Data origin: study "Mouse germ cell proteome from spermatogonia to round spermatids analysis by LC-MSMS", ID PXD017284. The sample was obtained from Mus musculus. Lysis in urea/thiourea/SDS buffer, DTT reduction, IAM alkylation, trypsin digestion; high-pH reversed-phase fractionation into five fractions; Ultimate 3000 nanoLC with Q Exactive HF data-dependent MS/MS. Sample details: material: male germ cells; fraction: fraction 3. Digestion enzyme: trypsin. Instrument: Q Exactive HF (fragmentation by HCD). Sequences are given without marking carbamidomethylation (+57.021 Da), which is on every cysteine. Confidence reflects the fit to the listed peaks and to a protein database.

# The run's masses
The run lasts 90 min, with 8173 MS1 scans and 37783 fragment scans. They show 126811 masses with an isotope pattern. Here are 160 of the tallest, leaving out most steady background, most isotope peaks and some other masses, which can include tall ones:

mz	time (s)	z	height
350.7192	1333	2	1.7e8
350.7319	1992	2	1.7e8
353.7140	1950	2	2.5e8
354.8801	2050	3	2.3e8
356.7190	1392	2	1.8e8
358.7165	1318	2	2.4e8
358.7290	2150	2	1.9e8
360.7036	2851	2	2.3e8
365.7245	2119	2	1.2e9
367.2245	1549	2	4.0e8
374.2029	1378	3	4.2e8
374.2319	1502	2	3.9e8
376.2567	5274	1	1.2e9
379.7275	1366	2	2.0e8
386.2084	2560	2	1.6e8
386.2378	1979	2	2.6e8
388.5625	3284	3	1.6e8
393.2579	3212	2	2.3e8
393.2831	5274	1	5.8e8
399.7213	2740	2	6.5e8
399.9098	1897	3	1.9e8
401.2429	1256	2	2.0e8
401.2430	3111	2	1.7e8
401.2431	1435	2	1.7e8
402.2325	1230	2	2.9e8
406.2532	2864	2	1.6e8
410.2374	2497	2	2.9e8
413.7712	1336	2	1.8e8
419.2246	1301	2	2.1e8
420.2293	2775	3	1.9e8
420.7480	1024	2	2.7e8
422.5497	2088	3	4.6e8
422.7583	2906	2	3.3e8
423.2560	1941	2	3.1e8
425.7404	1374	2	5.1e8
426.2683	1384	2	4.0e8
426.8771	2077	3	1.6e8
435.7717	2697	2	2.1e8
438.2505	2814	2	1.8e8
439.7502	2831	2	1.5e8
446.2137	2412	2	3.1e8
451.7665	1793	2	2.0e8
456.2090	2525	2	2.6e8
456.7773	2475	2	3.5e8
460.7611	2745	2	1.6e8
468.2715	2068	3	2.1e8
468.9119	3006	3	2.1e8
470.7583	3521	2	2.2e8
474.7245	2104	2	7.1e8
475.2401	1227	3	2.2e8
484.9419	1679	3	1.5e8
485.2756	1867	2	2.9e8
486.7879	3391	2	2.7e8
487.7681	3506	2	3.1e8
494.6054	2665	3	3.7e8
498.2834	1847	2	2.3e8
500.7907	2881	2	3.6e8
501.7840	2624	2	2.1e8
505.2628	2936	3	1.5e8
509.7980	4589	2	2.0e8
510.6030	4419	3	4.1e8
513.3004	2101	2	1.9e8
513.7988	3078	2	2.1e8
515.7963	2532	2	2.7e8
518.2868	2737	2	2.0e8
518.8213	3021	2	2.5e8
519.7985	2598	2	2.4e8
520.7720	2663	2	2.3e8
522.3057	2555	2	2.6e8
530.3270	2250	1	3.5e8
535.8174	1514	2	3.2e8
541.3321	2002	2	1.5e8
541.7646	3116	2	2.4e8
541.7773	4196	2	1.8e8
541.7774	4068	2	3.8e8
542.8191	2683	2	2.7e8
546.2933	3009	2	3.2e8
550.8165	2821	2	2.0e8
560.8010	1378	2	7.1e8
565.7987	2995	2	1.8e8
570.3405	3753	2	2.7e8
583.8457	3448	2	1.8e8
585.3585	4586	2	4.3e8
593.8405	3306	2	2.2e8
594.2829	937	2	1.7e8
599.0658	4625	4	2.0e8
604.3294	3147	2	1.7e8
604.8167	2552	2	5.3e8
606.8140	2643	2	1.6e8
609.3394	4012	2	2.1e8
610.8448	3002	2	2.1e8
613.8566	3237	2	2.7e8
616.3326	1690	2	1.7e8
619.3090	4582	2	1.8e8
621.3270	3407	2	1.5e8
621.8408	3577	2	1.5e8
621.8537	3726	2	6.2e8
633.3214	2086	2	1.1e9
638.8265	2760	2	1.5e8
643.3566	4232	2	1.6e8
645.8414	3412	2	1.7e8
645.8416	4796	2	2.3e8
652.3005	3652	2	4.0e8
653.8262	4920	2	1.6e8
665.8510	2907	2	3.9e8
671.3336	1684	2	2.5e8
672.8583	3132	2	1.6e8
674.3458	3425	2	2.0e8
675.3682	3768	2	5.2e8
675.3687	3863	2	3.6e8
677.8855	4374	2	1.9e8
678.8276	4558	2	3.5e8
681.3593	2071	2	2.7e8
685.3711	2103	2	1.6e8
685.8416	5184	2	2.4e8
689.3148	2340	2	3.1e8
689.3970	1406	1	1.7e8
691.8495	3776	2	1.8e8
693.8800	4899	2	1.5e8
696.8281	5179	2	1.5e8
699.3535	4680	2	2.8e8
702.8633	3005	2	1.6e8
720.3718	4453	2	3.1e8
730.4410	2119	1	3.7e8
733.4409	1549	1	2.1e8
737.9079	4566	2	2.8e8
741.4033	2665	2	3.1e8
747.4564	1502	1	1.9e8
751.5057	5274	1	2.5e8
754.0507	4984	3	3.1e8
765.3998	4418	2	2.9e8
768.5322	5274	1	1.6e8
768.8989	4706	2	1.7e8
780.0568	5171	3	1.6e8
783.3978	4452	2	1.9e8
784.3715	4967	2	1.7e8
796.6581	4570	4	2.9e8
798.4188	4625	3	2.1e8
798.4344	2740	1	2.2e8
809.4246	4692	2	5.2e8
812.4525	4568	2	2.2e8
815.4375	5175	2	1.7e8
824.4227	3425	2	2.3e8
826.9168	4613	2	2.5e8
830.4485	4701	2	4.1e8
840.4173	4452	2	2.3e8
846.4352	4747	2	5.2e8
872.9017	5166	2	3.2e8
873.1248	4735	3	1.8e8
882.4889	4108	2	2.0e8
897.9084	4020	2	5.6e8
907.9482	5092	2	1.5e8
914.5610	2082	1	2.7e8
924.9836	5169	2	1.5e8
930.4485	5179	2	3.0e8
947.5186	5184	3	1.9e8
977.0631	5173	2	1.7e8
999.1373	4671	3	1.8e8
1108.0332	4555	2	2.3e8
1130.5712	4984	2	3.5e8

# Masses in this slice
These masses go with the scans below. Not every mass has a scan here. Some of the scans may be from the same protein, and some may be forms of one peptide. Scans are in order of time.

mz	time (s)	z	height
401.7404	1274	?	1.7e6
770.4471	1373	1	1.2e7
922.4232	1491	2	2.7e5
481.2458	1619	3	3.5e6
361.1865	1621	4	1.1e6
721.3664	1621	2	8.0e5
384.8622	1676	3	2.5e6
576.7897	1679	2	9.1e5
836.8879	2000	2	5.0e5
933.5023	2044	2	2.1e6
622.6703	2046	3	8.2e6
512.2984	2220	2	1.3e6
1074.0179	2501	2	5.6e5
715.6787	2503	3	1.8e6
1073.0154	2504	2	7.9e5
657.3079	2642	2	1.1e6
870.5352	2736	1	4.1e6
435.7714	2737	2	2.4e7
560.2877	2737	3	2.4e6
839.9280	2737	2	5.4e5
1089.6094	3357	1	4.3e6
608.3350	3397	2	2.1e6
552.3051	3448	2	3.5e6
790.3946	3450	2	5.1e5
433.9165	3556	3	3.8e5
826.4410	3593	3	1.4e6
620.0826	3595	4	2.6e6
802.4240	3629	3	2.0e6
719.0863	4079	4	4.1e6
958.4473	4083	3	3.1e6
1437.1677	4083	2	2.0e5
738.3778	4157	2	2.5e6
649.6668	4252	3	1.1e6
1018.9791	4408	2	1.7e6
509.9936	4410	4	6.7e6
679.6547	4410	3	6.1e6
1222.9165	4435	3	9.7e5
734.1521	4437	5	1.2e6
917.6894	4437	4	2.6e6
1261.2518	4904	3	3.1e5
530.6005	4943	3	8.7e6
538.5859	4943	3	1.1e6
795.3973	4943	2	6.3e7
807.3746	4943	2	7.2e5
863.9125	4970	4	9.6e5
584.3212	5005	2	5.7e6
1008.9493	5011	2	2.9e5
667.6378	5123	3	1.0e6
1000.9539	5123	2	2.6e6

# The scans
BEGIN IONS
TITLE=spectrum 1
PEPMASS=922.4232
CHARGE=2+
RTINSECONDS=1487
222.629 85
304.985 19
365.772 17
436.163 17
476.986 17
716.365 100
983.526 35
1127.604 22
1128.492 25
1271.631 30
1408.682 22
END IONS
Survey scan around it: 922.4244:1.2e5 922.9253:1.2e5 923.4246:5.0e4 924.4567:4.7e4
Labelled peaks: [(716.37, "y7"), (983.53, "y10"), (1271.63, "y14"), (1408.68, "y15"), (436.16, "b3"), (1128.49, "b11")]
Assignment: CFQHGSGSPAVPSSQAAR
How sure: tentative
From: DNA repair and recombination protein RAD54B (Rad54b, Q6PFE3), if the peptide is right

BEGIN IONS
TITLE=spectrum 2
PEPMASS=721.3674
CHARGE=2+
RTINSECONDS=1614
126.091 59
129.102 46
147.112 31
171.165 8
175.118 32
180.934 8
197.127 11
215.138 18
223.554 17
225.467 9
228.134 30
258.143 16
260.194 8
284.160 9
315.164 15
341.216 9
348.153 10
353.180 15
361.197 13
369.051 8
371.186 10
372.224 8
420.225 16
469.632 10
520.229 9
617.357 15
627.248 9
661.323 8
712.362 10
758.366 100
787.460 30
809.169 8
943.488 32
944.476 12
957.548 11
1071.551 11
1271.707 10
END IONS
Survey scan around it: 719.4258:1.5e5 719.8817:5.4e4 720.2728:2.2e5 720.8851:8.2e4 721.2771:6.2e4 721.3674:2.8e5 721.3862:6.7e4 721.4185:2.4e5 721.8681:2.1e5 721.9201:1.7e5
Labelled peaks: [(175.12, "y1"), (361.20, "y2"), (661.32, "y4"), (758.37, "y5"), (943.49, "y7"), (1071.55, "y8"), (371.19, "b3"), (944.48, "b8"), (353.18, "b3-H2O"), (215.14, "a2"), (712.36, "parent-H2O++")]
Assignment: ELQQGKPYHWR
How sure: confident
From: E3 ubiquitin-protein ligase HECTD1 (Hectd1, Q69ZR2)

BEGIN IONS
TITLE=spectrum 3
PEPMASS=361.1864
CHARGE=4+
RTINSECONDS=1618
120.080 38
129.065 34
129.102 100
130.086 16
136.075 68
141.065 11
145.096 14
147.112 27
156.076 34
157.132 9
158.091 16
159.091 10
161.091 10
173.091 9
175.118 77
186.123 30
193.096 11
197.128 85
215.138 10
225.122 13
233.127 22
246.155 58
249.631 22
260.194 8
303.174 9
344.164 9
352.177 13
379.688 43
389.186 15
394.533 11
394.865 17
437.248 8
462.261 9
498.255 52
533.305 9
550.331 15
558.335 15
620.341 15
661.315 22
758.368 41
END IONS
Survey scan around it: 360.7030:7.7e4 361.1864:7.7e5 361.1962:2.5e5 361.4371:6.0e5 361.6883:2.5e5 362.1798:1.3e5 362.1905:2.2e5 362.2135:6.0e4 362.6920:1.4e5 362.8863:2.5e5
The same neutral mass as scan 2, at another charge and at about the same time. Recurring here: that scan's y1, y4 and y5.
Labelled peaks: [(175.12, "y1"), (498.26, "y3"), (249.63, "y3++"), (661.32, "y4"), (758.37, "y5"), (379.69, "y5++"), (158.09, "y1-NH3"), (225.12, "b2-H2O"), (215.14, "a2"), (136.08, "immonium Y"), (159.09, "immonium W")]
Assignment: ELQQGKPYHWR
How sure: fairly confident
From: E3 ubiquitin-protein ligase HECTD1 (Hectd1, Q69ZR2)

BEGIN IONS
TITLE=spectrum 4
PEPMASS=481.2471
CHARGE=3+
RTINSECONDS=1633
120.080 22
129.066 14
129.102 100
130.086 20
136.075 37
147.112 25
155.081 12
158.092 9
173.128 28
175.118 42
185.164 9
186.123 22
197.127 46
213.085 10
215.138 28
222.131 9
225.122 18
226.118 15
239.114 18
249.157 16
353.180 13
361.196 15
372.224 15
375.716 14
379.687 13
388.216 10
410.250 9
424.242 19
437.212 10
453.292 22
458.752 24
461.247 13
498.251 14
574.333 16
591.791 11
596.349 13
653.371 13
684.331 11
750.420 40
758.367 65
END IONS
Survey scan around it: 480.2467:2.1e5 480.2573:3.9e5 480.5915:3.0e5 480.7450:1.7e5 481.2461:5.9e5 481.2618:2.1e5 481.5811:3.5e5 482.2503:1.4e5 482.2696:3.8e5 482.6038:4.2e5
Same neutral mass as scan 2, at another charge and at about the same time. Shared peaks include that scan's y1, y2 and y5.
Labelled peaks: [(175.12, "y1"), (361.20, "y2"), (498.25, "y3"), (758.37, "y5"), (379.69, "y5++"), (158.09, "y1-NH3"), (591.79, "y9-NH3++"), (225.12, "b2-H2O"), (353.18, "b3-H2O"), (215.14, "a2"), (136.08, "immonium Y")]
Assignment: ELQQGKPYHWR
How sure: fairly confident
From: E3 ubiquitin-protein ligase HECTD1 (Hectd1, Q69ZR2)

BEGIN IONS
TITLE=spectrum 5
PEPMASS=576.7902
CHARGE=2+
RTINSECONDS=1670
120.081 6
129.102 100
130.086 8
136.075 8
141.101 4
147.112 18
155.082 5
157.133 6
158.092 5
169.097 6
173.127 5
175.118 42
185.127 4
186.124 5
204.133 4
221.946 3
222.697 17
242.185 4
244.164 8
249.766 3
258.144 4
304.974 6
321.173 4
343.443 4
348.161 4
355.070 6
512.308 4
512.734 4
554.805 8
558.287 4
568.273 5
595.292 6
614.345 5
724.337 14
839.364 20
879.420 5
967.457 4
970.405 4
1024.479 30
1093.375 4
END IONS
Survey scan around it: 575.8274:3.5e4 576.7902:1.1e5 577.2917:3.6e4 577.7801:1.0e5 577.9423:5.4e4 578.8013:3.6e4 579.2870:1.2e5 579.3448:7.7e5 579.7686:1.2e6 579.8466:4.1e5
Labelled peaks: [(175.12, "y1"), (595.29, "y4"), (724.34, "y5"), (839.36, "y6"), (967.46, "y7"), (1024.48, "y8"), (186.12, "b2"), (558.29, "b5"), (158.09, "y1-NH3"), (169.10, "b2-NH3"), (568.27, "parent-NH3++"), (120.08, "immonium F")]
Assignment: KGKDEWFSR
How sure: confident
From: Catenin delta-1 (Ctnnd1, P30999)

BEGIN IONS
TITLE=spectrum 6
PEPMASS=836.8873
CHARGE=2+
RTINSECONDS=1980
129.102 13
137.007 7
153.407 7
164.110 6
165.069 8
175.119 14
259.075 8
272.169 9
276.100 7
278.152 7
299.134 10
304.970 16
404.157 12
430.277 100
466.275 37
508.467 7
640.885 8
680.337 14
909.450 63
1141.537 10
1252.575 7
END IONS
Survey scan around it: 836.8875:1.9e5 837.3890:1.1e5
Labelled peaks: [(175.12, "y1"), (272.17, "y2"), (466.28, "y4"), (909.45, "y8"), (1141.54, "y10"), (1252.58, "y11-NH3"), (299.13, "b4-H2O")]
Assignment: AGTSSQTMPTNMPPPR
How sure: fairly confident
From: Mediator of RNA polymerase II transcription subunit 14 (Med14, A2ABV5)

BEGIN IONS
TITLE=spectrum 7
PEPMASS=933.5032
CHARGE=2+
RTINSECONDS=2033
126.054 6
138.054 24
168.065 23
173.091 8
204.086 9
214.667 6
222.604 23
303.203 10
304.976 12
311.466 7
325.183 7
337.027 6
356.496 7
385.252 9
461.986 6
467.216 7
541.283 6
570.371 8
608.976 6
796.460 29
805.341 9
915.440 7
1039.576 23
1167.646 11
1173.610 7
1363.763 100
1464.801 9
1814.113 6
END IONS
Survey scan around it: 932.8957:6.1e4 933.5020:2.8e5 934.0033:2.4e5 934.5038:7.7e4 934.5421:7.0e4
Labelled peaks: [(385.25, "y3"), (570.37, "y5"), (796.46, "y7"), (1039.58, "y10"), (1167.65, "y11"), (1363.76, "y13"), (1464.80, "y14"), (173.09, "AT internal"), (325.18, "PVQ internal")]
Assignment: GSVSATPVQGSVPEGKPIR
How sure: fairly confident
From: Arf-GAP domain and FG repeat-containing protein 2 (Agfg2, Q80WC7)

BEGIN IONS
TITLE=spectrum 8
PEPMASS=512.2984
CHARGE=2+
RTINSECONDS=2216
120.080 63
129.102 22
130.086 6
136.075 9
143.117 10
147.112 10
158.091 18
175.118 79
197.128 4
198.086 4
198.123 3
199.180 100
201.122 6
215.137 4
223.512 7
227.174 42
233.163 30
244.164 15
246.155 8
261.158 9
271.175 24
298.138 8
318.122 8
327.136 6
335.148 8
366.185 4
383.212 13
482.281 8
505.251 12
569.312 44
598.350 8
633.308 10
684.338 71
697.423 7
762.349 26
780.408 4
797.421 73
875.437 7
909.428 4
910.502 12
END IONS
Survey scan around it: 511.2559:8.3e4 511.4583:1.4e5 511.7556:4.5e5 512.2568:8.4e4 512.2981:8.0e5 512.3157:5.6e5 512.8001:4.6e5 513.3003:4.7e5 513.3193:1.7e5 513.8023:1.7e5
Labelled peaks: [(175.12, "y1"), (246.16, "y2"), (383.21, "y3"), (482.28, "y4"), (569.31, "y5"), (684.34, "y6"), (797.42, "y7"), (910.50, "y8"), (227.17, "b2"), (158.09, "y1-NH3"), (366.19, "y3-NH3"), (199.18, "a2")]
Assignment: LLIDSVHAR
How sure: confident
From: Mediator of RNA polymerase II transcription subunit 14 (Med14, A2ABV5)

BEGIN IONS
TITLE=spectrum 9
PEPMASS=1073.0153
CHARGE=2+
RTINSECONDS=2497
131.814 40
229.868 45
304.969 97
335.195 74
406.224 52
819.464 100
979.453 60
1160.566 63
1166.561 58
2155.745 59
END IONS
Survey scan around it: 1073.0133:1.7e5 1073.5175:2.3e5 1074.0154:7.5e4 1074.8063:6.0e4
Labelled peaks: [(335.20, "y3"), (406.22, "y4"), (979.45, "b10")]
Assignment: KGSSSSVCSVASSSDISLASTK
How sure: tentative
From: E3 ubiquitin-protein ligase HECTD1 (Hectd1, Q69ZR2), if the peptide is right

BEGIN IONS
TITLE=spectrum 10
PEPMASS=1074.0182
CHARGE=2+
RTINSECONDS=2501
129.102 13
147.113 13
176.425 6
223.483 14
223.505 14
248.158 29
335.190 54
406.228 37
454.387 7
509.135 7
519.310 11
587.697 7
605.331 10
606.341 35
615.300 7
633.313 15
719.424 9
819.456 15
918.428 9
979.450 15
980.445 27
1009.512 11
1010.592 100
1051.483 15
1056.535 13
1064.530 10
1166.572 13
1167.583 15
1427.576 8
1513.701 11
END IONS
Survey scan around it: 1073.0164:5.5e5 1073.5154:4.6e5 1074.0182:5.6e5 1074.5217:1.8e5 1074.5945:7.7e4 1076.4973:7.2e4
Labelled peaks: [(147.11, "y1"), (248.16, "y2"), (335.19, "y3"), (406.23, "y4"), (519.31, "y5"), (606.34, "y6"), (719.42, "y7"), (1166.57, "y12"), (980.45, "y20++"), (633.31, "b7"), (979.45, "b10"), (129.10, "y1-H2O"), (615.30, "b7-H2O"), (1167.58, "y12 isotope")]
Assignment: KGSSSSVCSVASSSDISLASTK via the M+2 peak
How sure: fairly confident
From: E3 ubiquitin-protein ligase HECTD1 (Hectd1, Q69ZR2)

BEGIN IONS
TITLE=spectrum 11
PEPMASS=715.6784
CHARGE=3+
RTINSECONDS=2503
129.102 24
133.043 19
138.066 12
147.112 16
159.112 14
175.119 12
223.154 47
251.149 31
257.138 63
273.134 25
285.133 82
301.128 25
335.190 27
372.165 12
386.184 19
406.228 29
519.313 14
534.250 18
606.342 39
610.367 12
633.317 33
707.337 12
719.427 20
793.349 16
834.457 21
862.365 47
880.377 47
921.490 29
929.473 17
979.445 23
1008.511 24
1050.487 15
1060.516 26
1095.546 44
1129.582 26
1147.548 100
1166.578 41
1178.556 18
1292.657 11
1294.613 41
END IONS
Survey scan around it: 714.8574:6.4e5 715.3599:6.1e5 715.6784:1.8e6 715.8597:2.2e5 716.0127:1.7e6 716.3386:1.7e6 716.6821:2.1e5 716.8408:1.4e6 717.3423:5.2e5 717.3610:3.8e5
Labelled peaks: [(147.11, "y1"), (335.19, "y3"), (406.23, "y4"), (519.31, "y5"), (606.34, "y6"), (719.43, "y7"), (834.46, "y8"), (921.49, "y9"), (1008.51, "y10"), (1095.55, "y11"), (1166.58, "y12"), (534.25, "b6"), (633.32, "b7"), (793.35, "b8"), (880.38, "b9"), (979.45, "b10"), (1050.49, "b11"), (129.10, "y1-H2O"), (862.37, "b9-H2O"), (133.04, "immonium C(cam)")]
Assignment: KGSSSSVCSVASSSDISLASTK
How sure: confident
From: E3 ubiquitin-protein ligase HECTD1 (Hectd1, Q69ZR2)

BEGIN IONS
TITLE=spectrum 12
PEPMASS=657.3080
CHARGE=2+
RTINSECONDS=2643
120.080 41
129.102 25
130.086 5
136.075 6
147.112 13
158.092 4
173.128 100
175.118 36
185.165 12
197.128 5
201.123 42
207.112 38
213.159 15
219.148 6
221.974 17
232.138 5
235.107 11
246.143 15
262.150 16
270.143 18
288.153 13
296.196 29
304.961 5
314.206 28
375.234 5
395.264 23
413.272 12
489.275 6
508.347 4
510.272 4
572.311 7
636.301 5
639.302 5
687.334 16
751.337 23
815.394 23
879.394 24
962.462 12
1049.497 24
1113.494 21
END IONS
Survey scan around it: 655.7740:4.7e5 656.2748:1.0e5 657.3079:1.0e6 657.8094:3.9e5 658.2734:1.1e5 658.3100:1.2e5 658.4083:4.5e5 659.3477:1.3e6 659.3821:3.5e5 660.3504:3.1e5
Labelled peaks: [(175.12, "y1"), (262.15, "y2"), (375.23, "y3"), (489.28, "y4"), (751.34, "y6"), (879.39, "y7"), (1113.49, "y9"), (201.12, "b2"), (288.15, "b3"), (158.09, "y1-NH3"), (572.31, "y5-CH4SO"), (815.39, "y7-CH4SO"), (962.46, "y8-CH4SO"), (1049.50, "y9-CH4SO"), (270.14, "b3-H2O"), (173.13, "a2"), (207.11, "SF-CO internal"), (235.11, "SF internal"), (120.08, "immonium F")]
Assignment: SLSFQDM(ox)NLSR
How sure: confident
From: Probable ATP-dependent RNA helicase DDX27 (Ddx27, Q921N6)

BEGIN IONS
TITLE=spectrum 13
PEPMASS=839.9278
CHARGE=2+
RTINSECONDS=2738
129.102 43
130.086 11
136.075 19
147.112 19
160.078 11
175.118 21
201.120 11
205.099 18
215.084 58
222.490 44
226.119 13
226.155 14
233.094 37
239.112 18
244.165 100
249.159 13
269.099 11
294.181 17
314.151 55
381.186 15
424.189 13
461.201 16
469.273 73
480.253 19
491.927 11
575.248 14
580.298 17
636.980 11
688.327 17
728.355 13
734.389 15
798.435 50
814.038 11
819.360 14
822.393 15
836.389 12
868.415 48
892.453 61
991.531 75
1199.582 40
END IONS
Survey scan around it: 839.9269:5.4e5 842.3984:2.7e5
Labelled peaks: [(147.11, "y1"), (244.17, "y2"), (469.27, "y4"), (734.39, "y6"), (892.45, "y8"), (991.53, "y9"), (233.09, "b2"), (461.20, "b4"), (575.25, "b5"), (688.33, "b6"), (129.10, "y1-H2O"), (130.09, "y1-NH3"), (226.16, "y2-H2O"), (580.30, "y5-NH3"), (215.08, "b2-H2O"), (314.15, "b3-H2O"), (205.10, "a2"), (201.12, "TV internal"), (226.12, "QP internal"), (424.19, "SAHQ internal")]
Assignment: MTVENIVSAHQPQPK
How sure: confident
From: Ubiquitin-associated protein 2 (Ubap2, Q91VX2)

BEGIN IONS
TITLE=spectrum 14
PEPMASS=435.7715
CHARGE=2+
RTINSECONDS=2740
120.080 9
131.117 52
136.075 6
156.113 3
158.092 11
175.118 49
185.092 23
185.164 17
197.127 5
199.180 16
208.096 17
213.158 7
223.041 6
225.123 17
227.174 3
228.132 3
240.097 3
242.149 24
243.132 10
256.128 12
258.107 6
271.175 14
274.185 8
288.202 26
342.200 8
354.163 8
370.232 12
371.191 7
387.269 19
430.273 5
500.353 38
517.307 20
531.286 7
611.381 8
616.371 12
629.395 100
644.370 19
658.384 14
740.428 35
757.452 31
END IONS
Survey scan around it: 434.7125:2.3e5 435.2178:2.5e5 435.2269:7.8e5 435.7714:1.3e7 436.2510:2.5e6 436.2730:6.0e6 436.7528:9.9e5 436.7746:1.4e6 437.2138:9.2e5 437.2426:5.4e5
Labelled peaks: [(175.12, "y1"), (288.20, "y2"), (387.27, "y3"), (500.35, "y4"), (629.40, "y5"), (757.45, "y6"), (242.15, "b2"), (371.19, "b3"), (158.09, "y1-NH3"), (271.18, "y2-NH3"), (611.38, "y5-H2O"), (740.43, "y6-NH3"), (225.12, "b2-NH3"), (354.16, "b3-NH3"), (185.16, "LV-CO internal"), (213.16, "LV internal"), (240.10, "QE-H2O internal"), (243.13, "EL internal"), (258.11, "QE internal"), (342.20, "ELV internal")]
Assignment: LQELVLR
How sure: confident
From: E3 ubiquitin-protein ligase HECTD1 (Hectd1, Q69ZR2) (or a close relative)

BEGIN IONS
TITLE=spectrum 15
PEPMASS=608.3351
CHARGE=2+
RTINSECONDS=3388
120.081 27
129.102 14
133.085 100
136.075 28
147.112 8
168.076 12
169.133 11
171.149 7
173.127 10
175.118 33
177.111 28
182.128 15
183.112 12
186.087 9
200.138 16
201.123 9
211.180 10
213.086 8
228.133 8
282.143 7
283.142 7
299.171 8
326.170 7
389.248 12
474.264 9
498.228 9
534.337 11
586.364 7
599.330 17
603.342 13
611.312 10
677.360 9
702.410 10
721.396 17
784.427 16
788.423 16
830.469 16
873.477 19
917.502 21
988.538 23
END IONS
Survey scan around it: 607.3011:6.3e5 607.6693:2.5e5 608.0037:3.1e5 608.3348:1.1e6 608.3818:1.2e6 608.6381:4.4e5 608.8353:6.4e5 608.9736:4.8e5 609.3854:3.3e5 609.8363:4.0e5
Labelled peaks: [(175.12, "y1"), (389.25, "y3"), (603.34, "y5"), (702.41, "y6"), (830.47, "y8"), (917.50, "y9"), (186.09, "b2"), (299.17, "b3"), (168.08, "b2-H2O"), (282.14, "b3-NH3"), (599.33, "parent-H2O++"), (228.13, "GAV internal")]
Assignment: QGLSGAVVDLTR
How sure: confident
From: DNA repair and recombination protein RAD54B (Rad54b, Q6PFE3)

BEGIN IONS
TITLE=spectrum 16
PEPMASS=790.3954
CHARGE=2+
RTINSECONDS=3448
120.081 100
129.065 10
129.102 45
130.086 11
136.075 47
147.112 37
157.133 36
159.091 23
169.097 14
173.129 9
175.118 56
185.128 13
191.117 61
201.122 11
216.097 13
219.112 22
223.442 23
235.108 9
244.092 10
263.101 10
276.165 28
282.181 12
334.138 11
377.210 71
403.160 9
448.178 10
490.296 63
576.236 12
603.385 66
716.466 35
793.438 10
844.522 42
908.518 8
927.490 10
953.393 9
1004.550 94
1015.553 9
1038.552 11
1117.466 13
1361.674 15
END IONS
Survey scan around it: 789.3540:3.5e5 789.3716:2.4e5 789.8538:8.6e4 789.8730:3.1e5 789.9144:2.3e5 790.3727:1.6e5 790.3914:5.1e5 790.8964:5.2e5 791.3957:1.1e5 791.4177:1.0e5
Labelled peaks: [(175.12, "y1"), (276.17, "y2"), (377.21, "y3"), (490.30, "y4"), (603.39, "y5"), (716.47, "y6"), (844.52, "y7"), (1004.55, "y8"), (1361.67, "y11"), (219.11, "b2"), (334.14, "b3"), (448.18, "b4"), (576.24, "b5"), (191.12, "a2"), (235.11, "FD-CO internal"), (263.10, "FD internal"), (120.08, "immonium F")]
Assignment: AFDNQCQILLTTR
How sure: confident
From: Apoptotic protease-activating factor 1 (Apaf1, O88879)

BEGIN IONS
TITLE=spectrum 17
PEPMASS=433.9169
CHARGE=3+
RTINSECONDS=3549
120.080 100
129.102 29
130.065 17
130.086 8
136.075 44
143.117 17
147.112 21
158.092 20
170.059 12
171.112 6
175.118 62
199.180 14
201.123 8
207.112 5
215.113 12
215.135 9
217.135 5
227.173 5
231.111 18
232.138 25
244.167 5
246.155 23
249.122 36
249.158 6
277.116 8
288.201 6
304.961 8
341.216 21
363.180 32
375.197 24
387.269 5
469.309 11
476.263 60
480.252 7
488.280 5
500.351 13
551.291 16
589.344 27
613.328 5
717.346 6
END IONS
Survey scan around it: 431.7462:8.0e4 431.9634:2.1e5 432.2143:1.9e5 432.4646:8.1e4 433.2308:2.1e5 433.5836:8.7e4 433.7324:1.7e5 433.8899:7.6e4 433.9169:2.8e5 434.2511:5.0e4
Labelled peaks: [(175.12, "y1"), (387.27, "y3"), (500.35, "y4"), (158.09, "b2++")]
Assignment: KWEGDAILIVR
How sure: tentative
Next best: KINLLNDLEAR via the M+1 peak - doubtful
Different peptides fit this precursor.
From: DNA repair and recombination protein RAD54B (Rad54b, Q6PFE3), if the peptide is right

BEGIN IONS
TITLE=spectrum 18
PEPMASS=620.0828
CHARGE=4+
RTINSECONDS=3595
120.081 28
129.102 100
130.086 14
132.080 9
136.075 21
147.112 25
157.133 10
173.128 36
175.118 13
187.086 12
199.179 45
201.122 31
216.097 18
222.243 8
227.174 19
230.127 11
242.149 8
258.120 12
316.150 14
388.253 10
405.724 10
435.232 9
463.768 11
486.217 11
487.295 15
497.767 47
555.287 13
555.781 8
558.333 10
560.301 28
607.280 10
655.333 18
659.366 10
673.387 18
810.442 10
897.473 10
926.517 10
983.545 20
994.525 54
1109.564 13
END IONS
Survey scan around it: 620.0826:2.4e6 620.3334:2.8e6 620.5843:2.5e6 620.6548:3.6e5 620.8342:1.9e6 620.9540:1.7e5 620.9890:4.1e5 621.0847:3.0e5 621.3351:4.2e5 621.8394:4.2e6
Labelled peaks: [(147.11, "y1"), (388.25, "y3"), (560.30, "y5"), (673.39, "y6"), (810.44, "y7"), (405.72, "y7++"), (897.47, "y8"), (994.53, "y9"), (497.77, "y9++"), (655.33, "y12++"), (227.17, "b2"), (129.10, "y1-H2O"), (130.09, "y1-NH3"), (199.18, "a2"), (173.13, "LS-CO internal"), (201.12, "LS internal"), (216.10, "SGA internal"), (242.15, "LQ internal"), (316.15, "SLD internal"), (435.23, "PSHI internal"), (486.22, "PGTTE internal"), (607.28, "PSHIGD internal")]
Assignment: ILKPGTTESGALSLDPSHIGDLQK
How sure: fairly confident
From: FMR1-interacting protein NUFIP2 (Nufip2, Q5F2E7)

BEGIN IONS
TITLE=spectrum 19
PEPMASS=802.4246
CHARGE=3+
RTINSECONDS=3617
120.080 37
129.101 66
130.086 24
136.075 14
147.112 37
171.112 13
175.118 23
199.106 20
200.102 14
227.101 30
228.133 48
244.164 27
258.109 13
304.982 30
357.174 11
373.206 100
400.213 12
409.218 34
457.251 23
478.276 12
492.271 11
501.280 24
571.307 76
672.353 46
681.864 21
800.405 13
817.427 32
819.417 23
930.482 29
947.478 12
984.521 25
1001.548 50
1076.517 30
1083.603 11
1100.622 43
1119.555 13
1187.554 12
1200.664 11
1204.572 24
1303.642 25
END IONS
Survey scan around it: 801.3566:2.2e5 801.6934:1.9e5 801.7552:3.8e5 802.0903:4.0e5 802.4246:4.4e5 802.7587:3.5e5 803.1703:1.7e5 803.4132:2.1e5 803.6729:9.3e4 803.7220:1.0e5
Labelled peaks: [(147.11, "y1"), (373.21, "y3"), (571.31, "y5"), (672.35, "y6"), (819.42, "y7"), (947.48, "y8"), (1076.52, "y9"), (1204.57, "y10"), (1303.64, "y11"), (129.10, "y1-H2O"), (130.09, "y1-NH3"), (1187.55, "y10-NH3"), (357.17, "VQE internal"), (120.08, "immonium F")]
Assignment: (pyro)-QVIRPNQIAVVQEQFTPTPEK
How sure: fairly confident
From: a variant or close relative of Citramalyl-CoA lyase, mitochondrial (Clybl, Q8R4N0)

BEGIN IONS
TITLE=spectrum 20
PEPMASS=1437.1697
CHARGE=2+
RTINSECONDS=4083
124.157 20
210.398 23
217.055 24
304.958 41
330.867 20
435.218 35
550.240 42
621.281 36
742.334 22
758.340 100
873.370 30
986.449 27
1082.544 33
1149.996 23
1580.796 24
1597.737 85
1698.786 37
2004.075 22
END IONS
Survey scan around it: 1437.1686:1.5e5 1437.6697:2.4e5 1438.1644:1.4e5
Labelled peaks: [(435.22, "y4"), (550.24, "y5"), (621.28, "y6"), (758.34, "y7"), (873.37, "y8"), (986.45, "y9"), (1597.74, "y14"), (1698.79, "y15"), (742.33, "b6")]
Assignment: KYESAYGTQFTPCQLLLDHAN(deam)NSSK
How sure: fairly confident
From: Trifunctional enzyme subunit alpha, mitochondrial (Hadha, Q8BMS1)

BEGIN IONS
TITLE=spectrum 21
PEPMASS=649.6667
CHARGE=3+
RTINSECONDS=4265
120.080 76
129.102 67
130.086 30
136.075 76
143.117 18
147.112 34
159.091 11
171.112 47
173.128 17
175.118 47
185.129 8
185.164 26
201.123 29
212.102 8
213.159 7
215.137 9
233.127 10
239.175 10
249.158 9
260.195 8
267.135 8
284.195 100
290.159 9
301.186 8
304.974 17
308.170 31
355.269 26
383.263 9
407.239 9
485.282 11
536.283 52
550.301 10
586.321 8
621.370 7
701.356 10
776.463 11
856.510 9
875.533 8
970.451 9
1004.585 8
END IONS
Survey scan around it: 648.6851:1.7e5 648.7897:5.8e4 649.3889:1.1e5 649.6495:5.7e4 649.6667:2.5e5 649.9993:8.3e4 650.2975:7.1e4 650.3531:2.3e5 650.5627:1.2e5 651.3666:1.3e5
Labelled peaks: [(147.11, "y1"), (260.20, "y2"), (129.10, "y1-H2O"), (130.09, "y1-NH3")]
Assignment: KEKTTQPETAEEVTDLK
How sure: doubtful
Next best: HVYLTYENLLSEPVGGR - doubtful
Different peptides fit this precursor.

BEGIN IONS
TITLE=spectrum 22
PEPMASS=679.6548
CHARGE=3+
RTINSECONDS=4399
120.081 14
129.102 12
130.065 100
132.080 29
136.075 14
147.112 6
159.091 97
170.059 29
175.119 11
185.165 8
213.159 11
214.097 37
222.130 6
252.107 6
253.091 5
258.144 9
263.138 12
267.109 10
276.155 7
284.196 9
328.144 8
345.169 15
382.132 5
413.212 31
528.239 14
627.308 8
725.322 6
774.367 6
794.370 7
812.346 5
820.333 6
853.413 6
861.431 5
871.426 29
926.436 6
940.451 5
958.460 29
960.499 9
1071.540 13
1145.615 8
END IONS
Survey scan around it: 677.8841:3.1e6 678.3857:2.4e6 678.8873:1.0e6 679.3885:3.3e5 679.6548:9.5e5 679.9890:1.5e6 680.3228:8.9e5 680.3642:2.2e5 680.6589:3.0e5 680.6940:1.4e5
Labelled peaks: [(147.11, "y1"), (276.16, "y2"), (413.21, "y3"), (528.24, "y4"), (627.31, "y5"), (774.37, "y6"), (871.43, "y7"), (958.46, "y8"), (1071.54, "y9"), (129.10, "y1-H2O"), (258.14, "y2-H2O"), (853.41, "y7-H2O"), (940.45, "y8-H2O"), (345.17, "a2"), (252.11, "NH internal"), (253.09, "DH internal"), (267.11, "HE internal"), (382.13, "DHE internal"), (725.32, "PFVDHE internal"), (120.08, "immonium F"), (159.09, "immonium W")]
Assignment: WWDNLNHLSPFVDHEK
How sure: confident
From: Isopentenyl-diphosphate Delta-isomerase 1 (Idi1, P58044)

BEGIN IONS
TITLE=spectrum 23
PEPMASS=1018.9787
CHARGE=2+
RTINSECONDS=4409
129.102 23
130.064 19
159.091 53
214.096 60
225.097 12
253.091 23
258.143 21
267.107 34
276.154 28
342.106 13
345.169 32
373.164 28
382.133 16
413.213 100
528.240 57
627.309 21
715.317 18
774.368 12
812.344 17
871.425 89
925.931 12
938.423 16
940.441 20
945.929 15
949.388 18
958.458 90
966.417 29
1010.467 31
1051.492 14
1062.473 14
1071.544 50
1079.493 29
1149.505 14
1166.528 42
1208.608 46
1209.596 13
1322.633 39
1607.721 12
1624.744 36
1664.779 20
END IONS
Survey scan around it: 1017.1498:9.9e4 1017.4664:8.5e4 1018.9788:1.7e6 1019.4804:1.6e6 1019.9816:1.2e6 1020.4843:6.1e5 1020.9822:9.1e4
The same neutral mass as scan 22, in a different charge state and at about the same time. The peaks in common include scan 22's y2, y3, y4, y5, y6, y7, y8 and y9.
Labelled peaks: [(276.15, "y2"), (413.21, "y3"), (528.24, "y4"), (627.31, "y5"), (774.37, "y6"), (871.43, "y7"), (958.46, "y8"), (1071.54, "y9"), (1208.61, "y10"), (1322.63, "y11"), (1664.78, "y14"), (925.93, "y15++"), (373.16, "b2"), (715.32, "b5"), (966.42, "b7"), (1079.49, "b8"), (1166.53, "b9"), (1624.74, "b13"), (945.93, "b15++"), (129.10, "y1-H2O"), (258.14, "y2-H2O"), (940.44, "y8-H2O"), (949.39, "b7-NH3"), (1062.47, "b8-NH3"), (1149.51, "b9-NH3"), (1607.72, "b13-NH3"), (345.17, "a2"), (938.42, "a7"), (1010.47, "parent-NH3++"), (225.10, "DH-CO internal"), (253.09, "DH internal"), (267.11, "HE internal"), (382.13, "DHE internal"), (159.09, "immonium W")]
Assignment: WWDNLNHLSPFVDHEK
How sure: confident
From: Isopentenyl-diphosphate Delta-isomerase 1 (Idi1, P58044)

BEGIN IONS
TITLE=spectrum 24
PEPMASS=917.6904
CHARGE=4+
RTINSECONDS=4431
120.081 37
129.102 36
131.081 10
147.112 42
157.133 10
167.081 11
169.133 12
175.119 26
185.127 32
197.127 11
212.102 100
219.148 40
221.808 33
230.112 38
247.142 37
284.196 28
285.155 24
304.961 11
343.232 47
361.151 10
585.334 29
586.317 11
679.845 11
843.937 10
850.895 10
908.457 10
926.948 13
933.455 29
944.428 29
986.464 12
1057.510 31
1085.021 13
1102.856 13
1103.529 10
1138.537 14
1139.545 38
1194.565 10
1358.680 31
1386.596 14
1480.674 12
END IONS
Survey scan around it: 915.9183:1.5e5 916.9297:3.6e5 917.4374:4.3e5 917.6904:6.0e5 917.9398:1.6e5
Labelled peaks: [(147.11, "y1"), (343.23, "y3"), (585.33, "y5"), (944.43, "y8"), (1057.51, "y9"), (1194.57, "y10"), (926.95, "y18++"), (230.11, "b3"), (361.15, "b4"), (850.90, "b16++"), (986.46, "b19++"), (129.10, "y1-H2O"), (212.10, "b3-H2O"), (1085.02, "b21-NH3++"), (131.08, "a2"), (157.13, "AL-CO internal"), (169.13, "PV-CO internal"), (185.13, "AL internal"), (197.13, "PV internal"), (120.08, "immonium F")]
Assignment: ASAMSSQLHSLTHFSDISALTGGTAHLDEDQNPVK via the M+2 peak
How sure: fairly confident
From: Neuroguidin (Ngdn, Q9DB96)

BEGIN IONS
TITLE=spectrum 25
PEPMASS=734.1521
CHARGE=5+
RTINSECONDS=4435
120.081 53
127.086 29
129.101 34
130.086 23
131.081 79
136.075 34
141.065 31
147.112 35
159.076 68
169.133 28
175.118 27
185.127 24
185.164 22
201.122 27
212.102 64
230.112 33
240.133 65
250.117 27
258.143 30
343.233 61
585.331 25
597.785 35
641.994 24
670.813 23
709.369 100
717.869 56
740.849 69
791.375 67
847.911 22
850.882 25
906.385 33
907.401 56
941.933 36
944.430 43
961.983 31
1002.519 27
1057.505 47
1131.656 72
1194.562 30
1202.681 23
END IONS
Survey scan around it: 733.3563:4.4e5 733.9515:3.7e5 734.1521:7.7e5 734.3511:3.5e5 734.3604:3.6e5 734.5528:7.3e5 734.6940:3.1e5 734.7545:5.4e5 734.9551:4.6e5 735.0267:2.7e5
Labelled peaks: [(147.11, "y1"), (343.23, "y3"), (585.33, "y5"), (944.43, "y8"), (1057.51, "y9"), (1194.56, "y10"), (597.79, "y10++"), (740.85, "y14++"), (791.38, "y15++"), (847.91, "y16++"), (159.08, "b2"), (230.11, "b3"), (850.88, "b16++"), (129.10, "y1-H2O"), (130.09, "y1-NH3"), (141.07, "b2-H2O"), (212.10, "b3-H2O"), (941.93, "b18-H2O++"), (131.08, "a2"), (185.13, "AL internal"), (201.12, "SL internal"), (120.08, "immonium F")]
Assignment: ASAMSSQLHSLTHFSDISALTGGTAHLDEDQNPVK via the M+1 peak
How sure: fairly confident
From: Neuroguidin (Ngdn, Q9DB96)

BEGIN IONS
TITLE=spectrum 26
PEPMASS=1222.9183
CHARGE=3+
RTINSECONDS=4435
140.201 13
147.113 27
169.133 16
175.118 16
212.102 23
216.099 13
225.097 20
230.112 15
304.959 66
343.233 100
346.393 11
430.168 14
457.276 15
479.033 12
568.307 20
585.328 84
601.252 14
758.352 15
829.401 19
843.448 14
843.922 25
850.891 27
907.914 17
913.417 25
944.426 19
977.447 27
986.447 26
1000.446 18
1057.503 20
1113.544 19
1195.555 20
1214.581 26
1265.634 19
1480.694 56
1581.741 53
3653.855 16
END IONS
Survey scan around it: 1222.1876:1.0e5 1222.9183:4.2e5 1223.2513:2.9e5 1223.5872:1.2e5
Labelled peaks: [(147.11, "y1"), (343.23, "y3"), (457.28, "y4"), (585.33, "y5"), (829.40, "y7"), (944.43, "y8"), (1057.50, "y9"), (1480.69, "y14"), (1581.74, "y15"), (230.11, "b3"), (913.42, "b9"), (1000.45, "b10"), (1113.54, "b11"), (1214.58, "b12"), (850.89, "b16++"), (986.45, "b19++"), (568.31, "y5-NH3"), (212.10, "b3-H2O"), (430.17, "b5-H2O"), (758.35, "b8-H2O"), (977.45, "b19-H2O++"), (225.10, "HS internal")]
Assignment: ASAMSSQLHSLTHFSDISALTGGTAHLDEDQNPVK via the M+1 peak
How sure: confident
From: Neuroguidin (Ngdn, Q9DB96)

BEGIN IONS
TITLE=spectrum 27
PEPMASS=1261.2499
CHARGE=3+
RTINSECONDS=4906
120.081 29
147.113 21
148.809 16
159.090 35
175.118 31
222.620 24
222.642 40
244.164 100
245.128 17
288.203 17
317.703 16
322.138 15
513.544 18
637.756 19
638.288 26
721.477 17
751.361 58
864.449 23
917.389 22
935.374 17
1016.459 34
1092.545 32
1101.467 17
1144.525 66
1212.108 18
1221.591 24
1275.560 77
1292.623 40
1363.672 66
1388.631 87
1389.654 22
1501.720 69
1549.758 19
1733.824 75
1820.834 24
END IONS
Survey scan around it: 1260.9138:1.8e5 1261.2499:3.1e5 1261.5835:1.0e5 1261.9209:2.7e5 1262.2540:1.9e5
Labelled peaks: [(147.11, "y1"), (244.16, "y2"), (751.36, "y6"), (864.45, "y7"), (1092.55, "y9"), (1221.59, "y10"), (1292.62, "y11"), (1363.67, "y12"), (1549.76, "y13"), (1733.82, "y15"), (1820.83, "y16"), (917.39, "b8"), (1016.46, "b9"), (1144.53, "b10"), (1275.56, "b11"), (638.29, "b11++"), (1388.63, "b12"), (1501.72, "b13"), (245.13, "MI internal"), (322.14, "SSF internal"), (120.08, "immonium F"), (159.09, "immonium W")]
Assignment: LSSFSHEEVQMILCGNQSPSWAAEDIINYTEPK via the M+1 peak
How sure: confident
From: E3 ubiquitin-protein ligase HECTD1 (Hectd1, Q69ZR2)

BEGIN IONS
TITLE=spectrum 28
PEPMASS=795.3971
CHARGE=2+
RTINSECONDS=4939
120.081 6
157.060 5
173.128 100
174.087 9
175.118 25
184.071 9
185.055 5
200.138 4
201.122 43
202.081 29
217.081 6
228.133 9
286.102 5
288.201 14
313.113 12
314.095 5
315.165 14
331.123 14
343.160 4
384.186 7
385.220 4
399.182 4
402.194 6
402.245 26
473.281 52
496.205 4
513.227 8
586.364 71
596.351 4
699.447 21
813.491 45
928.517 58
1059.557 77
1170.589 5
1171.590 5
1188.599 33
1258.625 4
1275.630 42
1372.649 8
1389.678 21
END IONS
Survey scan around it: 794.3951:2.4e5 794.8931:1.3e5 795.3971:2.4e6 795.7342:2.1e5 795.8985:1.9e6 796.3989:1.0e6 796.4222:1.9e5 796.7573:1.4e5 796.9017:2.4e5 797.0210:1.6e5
Labelled peaks: [(175.12, "y1"), (288.20, "y2"), (402.25, "y3"), (473.28, "y4"), (586.36, "y5"), (699.45, "y6"), (813.49, "y7"), (928.52, "y8"), (1059.56, "y9"), (1188.60, "y10"), (1275.63, "y11"), (1389.68, "y12"), (201.12, "b2"), (315.17, "b3"), (402.19, "b4"), (385.22, "y3-NH3"), (1170.59, "y10-H2O"), (1372.65, "y12-NH3"), (384.19, "b4-H2O"), (513.23, "b5-H2O"), (173.13, "a2"), (174.09, "NS-CO internal"), (184.07, "NS-H2O internal"), (200.14, "LN-CO internal"), (202.08, "NS internal"), (217.08, "SE internal"), (228.13, "LN internal"), (313.11, "NSE-H2O internal"), (331.12, "NSE internal"), (343.16, "DNI internal"), (1171.59, "y10-H2O isotope")]
Assignment: SLNSEMDNILANLR
How sure: confident
From: Trifunctional enzyme subunit alpha, mitochondrial (Hadha, Q8BMS1)

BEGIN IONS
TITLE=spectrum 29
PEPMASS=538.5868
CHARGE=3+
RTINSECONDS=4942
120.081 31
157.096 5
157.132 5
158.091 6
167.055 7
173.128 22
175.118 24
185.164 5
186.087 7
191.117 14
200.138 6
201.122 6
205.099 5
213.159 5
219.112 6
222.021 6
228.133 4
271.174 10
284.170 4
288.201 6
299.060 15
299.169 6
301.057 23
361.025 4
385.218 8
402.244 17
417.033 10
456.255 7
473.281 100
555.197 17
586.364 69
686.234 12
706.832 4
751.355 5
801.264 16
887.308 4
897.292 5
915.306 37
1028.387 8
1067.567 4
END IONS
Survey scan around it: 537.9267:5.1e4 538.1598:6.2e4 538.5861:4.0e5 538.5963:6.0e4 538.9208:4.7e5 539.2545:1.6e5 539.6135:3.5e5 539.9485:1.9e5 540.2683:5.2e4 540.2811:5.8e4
Compared with scan 28, the neutral mass is about 23.96 Da heavier. Shared peaks include that scan's b2, y1, y2, y3, y4 and y5.
Labelled peaks: [(175.12, "y1"), (288.20, "y2"), (402.24, "y3"), (473.28, "y4"), (586.36, "y5"), (201.12, "b2"), (555.20, "b5"), (686.23, "b6"), (801.26, "b7"), (915.31, "b8"), (1028.39, "b9"), (158.09, "y1-NH3"), (271.17, "y2-NH3"), (385.22, "y3-NH3"), (456.26, "y4-NH3"), (897.29, "b8-H2O"), (173.13, "a2"), (887.31, "a8"), (186.09, "AN internal"), (200.14, "LN-CO internal"), (228.13, "LN internal"), (299.17, "LAN internal")]
Assignment: SLNSEMDNILANLR with an aluminium ion in place of three protons (+23.958 Da); the site is not settled
How sure: fairly confident
From: Trifunctional enzyme subunit alpha, mitochondrial (Hadha, Q8BMS1)

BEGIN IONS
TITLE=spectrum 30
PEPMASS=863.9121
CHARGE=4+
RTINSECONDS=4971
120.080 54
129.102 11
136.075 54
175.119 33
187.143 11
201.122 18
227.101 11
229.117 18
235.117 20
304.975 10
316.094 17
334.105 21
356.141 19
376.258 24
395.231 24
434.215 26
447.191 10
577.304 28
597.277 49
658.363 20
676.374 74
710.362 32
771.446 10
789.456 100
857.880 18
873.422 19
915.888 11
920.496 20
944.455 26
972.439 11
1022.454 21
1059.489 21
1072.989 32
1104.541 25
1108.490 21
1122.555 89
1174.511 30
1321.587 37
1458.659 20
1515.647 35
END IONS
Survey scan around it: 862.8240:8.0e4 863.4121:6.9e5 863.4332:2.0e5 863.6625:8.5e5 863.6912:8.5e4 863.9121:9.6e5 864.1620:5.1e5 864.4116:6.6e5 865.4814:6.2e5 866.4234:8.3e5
Labelled peaks: [(175.12, "y1"), (434.22, "y3"), (597.28, "y4"), (710.36, "y5"), (873.42, "y6"), (944.46, "y7"), (1059.49, "y8"), (1174.51, "y9"), (1321.59, "y10"), (1515.65, "y12"), (857.88, "y14++"), (1022.45, "y17++"), (1072.99, "y18++"), (1108.49, "y19++"), (235.12, "b2"), (577.30, "b5"), (676.37, "b6"), (789.46, "b7"), (395.23, "b7++"), (920.50, "b8"), (1122.56, "b10"), (447.19, "b4-NH3"), (658.36, "b6-H2O"), (771.45, "b7-H2O"), (1104.54, "b10-H2O"), (201.12, "DL-CO internal"), (229.12, "DL internal"), (316.09, "MSD-H2O internal"), (334.11, "MSD internal"), (120.08, "immonium F"), (136.08, "immonium Y")]
Assignment: HPQTIVLMSDLATTLDAQGHFDDAYIYMQR via the M+2 peak
How sure: confident
From: Tetratricopeptide repeat protein 19, mitochondrial (Ttc19, Q8CC21)

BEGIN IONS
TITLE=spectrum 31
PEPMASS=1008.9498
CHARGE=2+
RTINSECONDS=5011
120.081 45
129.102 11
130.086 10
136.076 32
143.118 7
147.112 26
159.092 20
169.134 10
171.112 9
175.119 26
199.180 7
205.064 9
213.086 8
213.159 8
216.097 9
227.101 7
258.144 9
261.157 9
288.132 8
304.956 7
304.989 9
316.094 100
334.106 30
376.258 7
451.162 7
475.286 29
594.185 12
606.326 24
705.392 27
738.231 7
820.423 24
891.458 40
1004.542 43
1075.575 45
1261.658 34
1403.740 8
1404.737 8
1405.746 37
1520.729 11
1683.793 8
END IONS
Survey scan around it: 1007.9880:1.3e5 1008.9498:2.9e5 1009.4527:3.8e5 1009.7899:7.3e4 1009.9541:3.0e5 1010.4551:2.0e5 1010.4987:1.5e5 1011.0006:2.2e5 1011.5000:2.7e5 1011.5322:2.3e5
Labelled peaks: [(147.11, "y1"), (475.29, "y4"), (606.33, "y5"), (705.39, "y6"), (820.42, "y7"), (891.46, "y8"), (1004.54, "y9"), (1075.58, "y10"), (1261.66, "y11"), (1520.73, "y14"), (1683.79, "y15"), (334.11, "b3"), (129.10, "y1-H2O"), (130.09, "y1-NH3"), (316.09, "b3-H2O"), (594.19, "b5-H2O"), (738.23, "b7-H2O"), (205.06, "GM(ox) internal"), (216.10, "SQ internal"), (136.08, "immonium Y"), (159.09, "immonium W")]
Assignment: EGM(ox)YDGSWALADVMSQLK
How sure: confident
From: Probable ATP-dependent RNA helicase DDX27 (Ddx27, Q921N6)

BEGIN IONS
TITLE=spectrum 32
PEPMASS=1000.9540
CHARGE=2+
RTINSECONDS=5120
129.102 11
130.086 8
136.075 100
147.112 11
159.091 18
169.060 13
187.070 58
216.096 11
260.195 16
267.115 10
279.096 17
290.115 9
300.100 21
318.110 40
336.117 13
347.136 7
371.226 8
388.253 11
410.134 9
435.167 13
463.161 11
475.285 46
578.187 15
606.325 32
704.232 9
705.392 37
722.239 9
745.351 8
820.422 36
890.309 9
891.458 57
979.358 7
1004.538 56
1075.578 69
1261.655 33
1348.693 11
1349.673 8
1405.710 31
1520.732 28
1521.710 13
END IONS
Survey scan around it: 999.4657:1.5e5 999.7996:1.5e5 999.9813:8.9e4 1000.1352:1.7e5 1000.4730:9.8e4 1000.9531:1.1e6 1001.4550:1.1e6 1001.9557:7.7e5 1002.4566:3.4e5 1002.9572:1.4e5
Relative to scan 31, this peptide measures about 15.99 Da lighter. Shared peaks include scan 31's y5, y6, y7, y8, y9, y10, y11 and y14. Shifted by that mass: that scan's b3 to 318.11.
Labelled peaks: [(147.11, "y1"), (260.20, "y2"), (388.25, "y3"), (475.29, "y4"), (606.33, "y5"), (705.39, "y6"), (820.42, "y7"), (891.46, "y8"), (1004.54, "y9"), (1075.58, "y10"), (1261.66, "y11"), (1348.69, "y12"), (1405.71, "y13"), (1520.73, "y14"), (187.07, "b2"), (318.11, "b3"), (129.10, "y1-H2O"), (130.09, "y1-NH3"), (371.23, "y3-NH3"), (169.06, "b2-H2O"), (300.10, "b3-H2O"), (463.16, "b4-H2O"), (578.19, "b5-H2O"), (722.24, "b7-H2O"), (979.36, "b9-H2O"), (290.12, "a3"), (216.10, "SQ internal"), (279.10, "YD internal"), (336.12, "YDG internal"), (347.14, "MSQ internal"), (410.13, "MYD internal"), (136.08, "immonium Y"), (159.09, "immonium W")]
Assignment: EGMYDGSWALADVMSQLK
How sure: confident
From: Probable ATP-dependent RNA helicase DDX27 (Ddx27, Q921N6)

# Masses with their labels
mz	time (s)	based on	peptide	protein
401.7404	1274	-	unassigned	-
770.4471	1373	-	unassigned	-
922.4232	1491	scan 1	CFQHGSGSPAVPSSQAAR (uncertain)	Rad54b, if the peptide is right
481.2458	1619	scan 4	ELQQGKPYHWR	Hectd1
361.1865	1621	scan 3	ELQQGKPYHWR	Hectd1
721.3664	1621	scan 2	ELQQGKPYHWR	Hectd1
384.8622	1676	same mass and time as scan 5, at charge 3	KGKDEWFSR	Ctnnd1
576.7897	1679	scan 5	KGKDEWFSR	Ctnnd1
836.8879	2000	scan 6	AGTSSQTMPTNMPPPR	Med14
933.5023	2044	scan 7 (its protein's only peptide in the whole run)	GSVSATPVQGSVPEGKPIR	Agfg2 (rests on one peptide)
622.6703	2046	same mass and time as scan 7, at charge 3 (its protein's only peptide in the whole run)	GSVSATPVQGSVPEGKPIR	Agfg2 (rests on one peptide)
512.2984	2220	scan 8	LLIDSVHAR	Med14
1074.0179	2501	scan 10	KGSSSSVCSVASSSDISLASTK via the M+2 peak	Hectd1
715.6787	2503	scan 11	KGSSSSVCSVASSSDISLASTK	Hectd1
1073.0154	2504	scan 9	KGSSSSVCSVASSSDISLASTK (uncertain)	Hectd1, if the peptide is right
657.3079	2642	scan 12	SLSFQDM(ox)NLSR	Ddx27
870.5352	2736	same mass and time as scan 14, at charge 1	LQELVLR	Hectd1 (or a close relative)
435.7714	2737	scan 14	LQELVLR	Hectd1 (or a close relative)
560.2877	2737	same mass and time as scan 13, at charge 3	MTVENIVSAHQPQPK	Ubap2
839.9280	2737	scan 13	MTVENIVSAHQPQPK	Ubap2
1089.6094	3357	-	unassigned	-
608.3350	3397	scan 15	QGLSGAVVDLTR	Rad54b
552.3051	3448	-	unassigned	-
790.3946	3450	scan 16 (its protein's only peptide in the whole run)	AFDNQCQILLTTR	Apaf1 (rests on one peptide)
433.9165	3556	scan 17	KWEGDAILIVR (only a guess)	Rad54b, if the peptide is right
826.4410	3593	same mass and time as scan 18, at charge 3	ILKPGTTESGALSLDPSHIGDLQK	Nufip2
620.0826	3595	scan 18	ILKPGTTESGALSLDPSHIGDLQK	Nufip2
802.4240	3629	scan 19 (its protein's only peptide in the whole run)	(pyro)-QVIRPNQIAVVQEQFTPTPEK	a variant or close relative of Clybl (rests on one peptide)
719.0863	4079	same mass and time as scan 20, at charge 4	KYESAYGTQFTPCQLLLDHAN(deam)NSSK	Hadha
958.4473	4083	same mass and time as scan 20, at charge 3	KYESAYGTQFTPCQLLLDHAN(deam)NSSK	Hadha
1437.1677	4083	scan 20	KYESAYGTQFTPCQLLLDHAN(deam)NSSK	Hadha
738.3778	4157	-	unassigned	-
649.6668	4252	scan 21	KEKTTQPETAEEVTDLK (only a guess)	-
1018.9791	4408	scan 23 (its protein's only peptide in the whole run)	WWDNLNHLSPFVDHEK	Idi1 (rests on one peptide)
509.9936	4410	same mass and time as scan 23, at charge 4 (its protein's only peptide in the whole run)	WWDNLNHLSPFVDHEK	Idi1 (rests on one peptide)
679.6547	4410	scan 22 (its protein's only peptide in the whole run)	WWDNLNHLSPFVDHEK	Idi1 (rests on one peptide)
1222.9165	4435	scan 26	ASAMSSQLHSLTHFSDISALTGGTAHLDEDQNPVK via the M+1 peak	Ngdn
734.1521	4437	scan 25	ASAMSSQLHSLTHFSDISALTGGTAHLDEDQNPVK via the M+1 peak	Ngdn
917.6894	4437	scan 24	ASAMSSQLHSLTHFSDISALTGGTAHLDEDQNPVK via the M+2 peak	Ngdn
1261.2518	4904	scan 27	LSSFSHEEVQMILCGNQSPSWAAEDIINYTEPK via the M+1 peak	Hectd1
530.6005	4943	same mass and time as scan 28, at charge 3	SLNSEMDNILANLR	Hadha
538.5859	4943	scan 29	SLNSEMDNILANLR + an aluminium ion in place of three protons (+23.958 Da) (site open)	Hadha
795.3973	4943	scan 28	SLNSEMDNILANLR	Hadha
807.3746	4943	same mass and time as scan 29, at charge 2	SLNSEMDNILANLR with an aluminium ion in place of three protons (+23.958 Da) (unlocalised)	Hadha
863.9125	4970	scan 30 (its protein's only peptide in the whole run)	HPQTIVLMSDLATTLDAQGHFDDAYIYMQR via the M+2 peak	Ttc19 (rests on one peptide)
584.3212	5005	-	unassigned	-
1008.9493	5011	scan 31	EGM(ox)YDGSWALADVMSQLK	Ddx27
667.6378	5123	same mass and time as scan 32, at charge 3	EGMYDGSWALADVMSQLK	Ddx27
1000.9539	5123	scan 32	EGMYDGSWALADVMSQLK	Ddx27

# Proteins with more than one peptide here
- Scans 2, 3, 4, 10, 11, 14 and 27: 4 peptides of E3 ubiquitin-protein ligase HECTD1 (Hectd1, Q69ZR2). These scans cover residues 655-665, 1387-1408, 2393-2399 and 2486-2518 of its 2618 residues. 1 of the peptides could also come from a close relative. Scan 9 may belong here too.
- Scans 6 and 8: 2 peptides of Mediator of RNA polymerase II transcription subunit 14 (Med14, A2ABV5). These scans cover residues 406-414 and 1152-1167 of its 1459 residues.
- Scans 12, 31 and 32: 2 peptides of Probable ATP-dependent RNA helicase DDX27 (Ddx27, Q921N6). These scans cover residues 61-78 and 183-193 of its 760 residues.
- Scans 20, 28 and 29: 2 peptides of Trifunctional enzyme subunit alpha, mitochondrial (Hadha, Q8BMS1). These scans cover residues 647-660 and 735-759 of its 763 residues.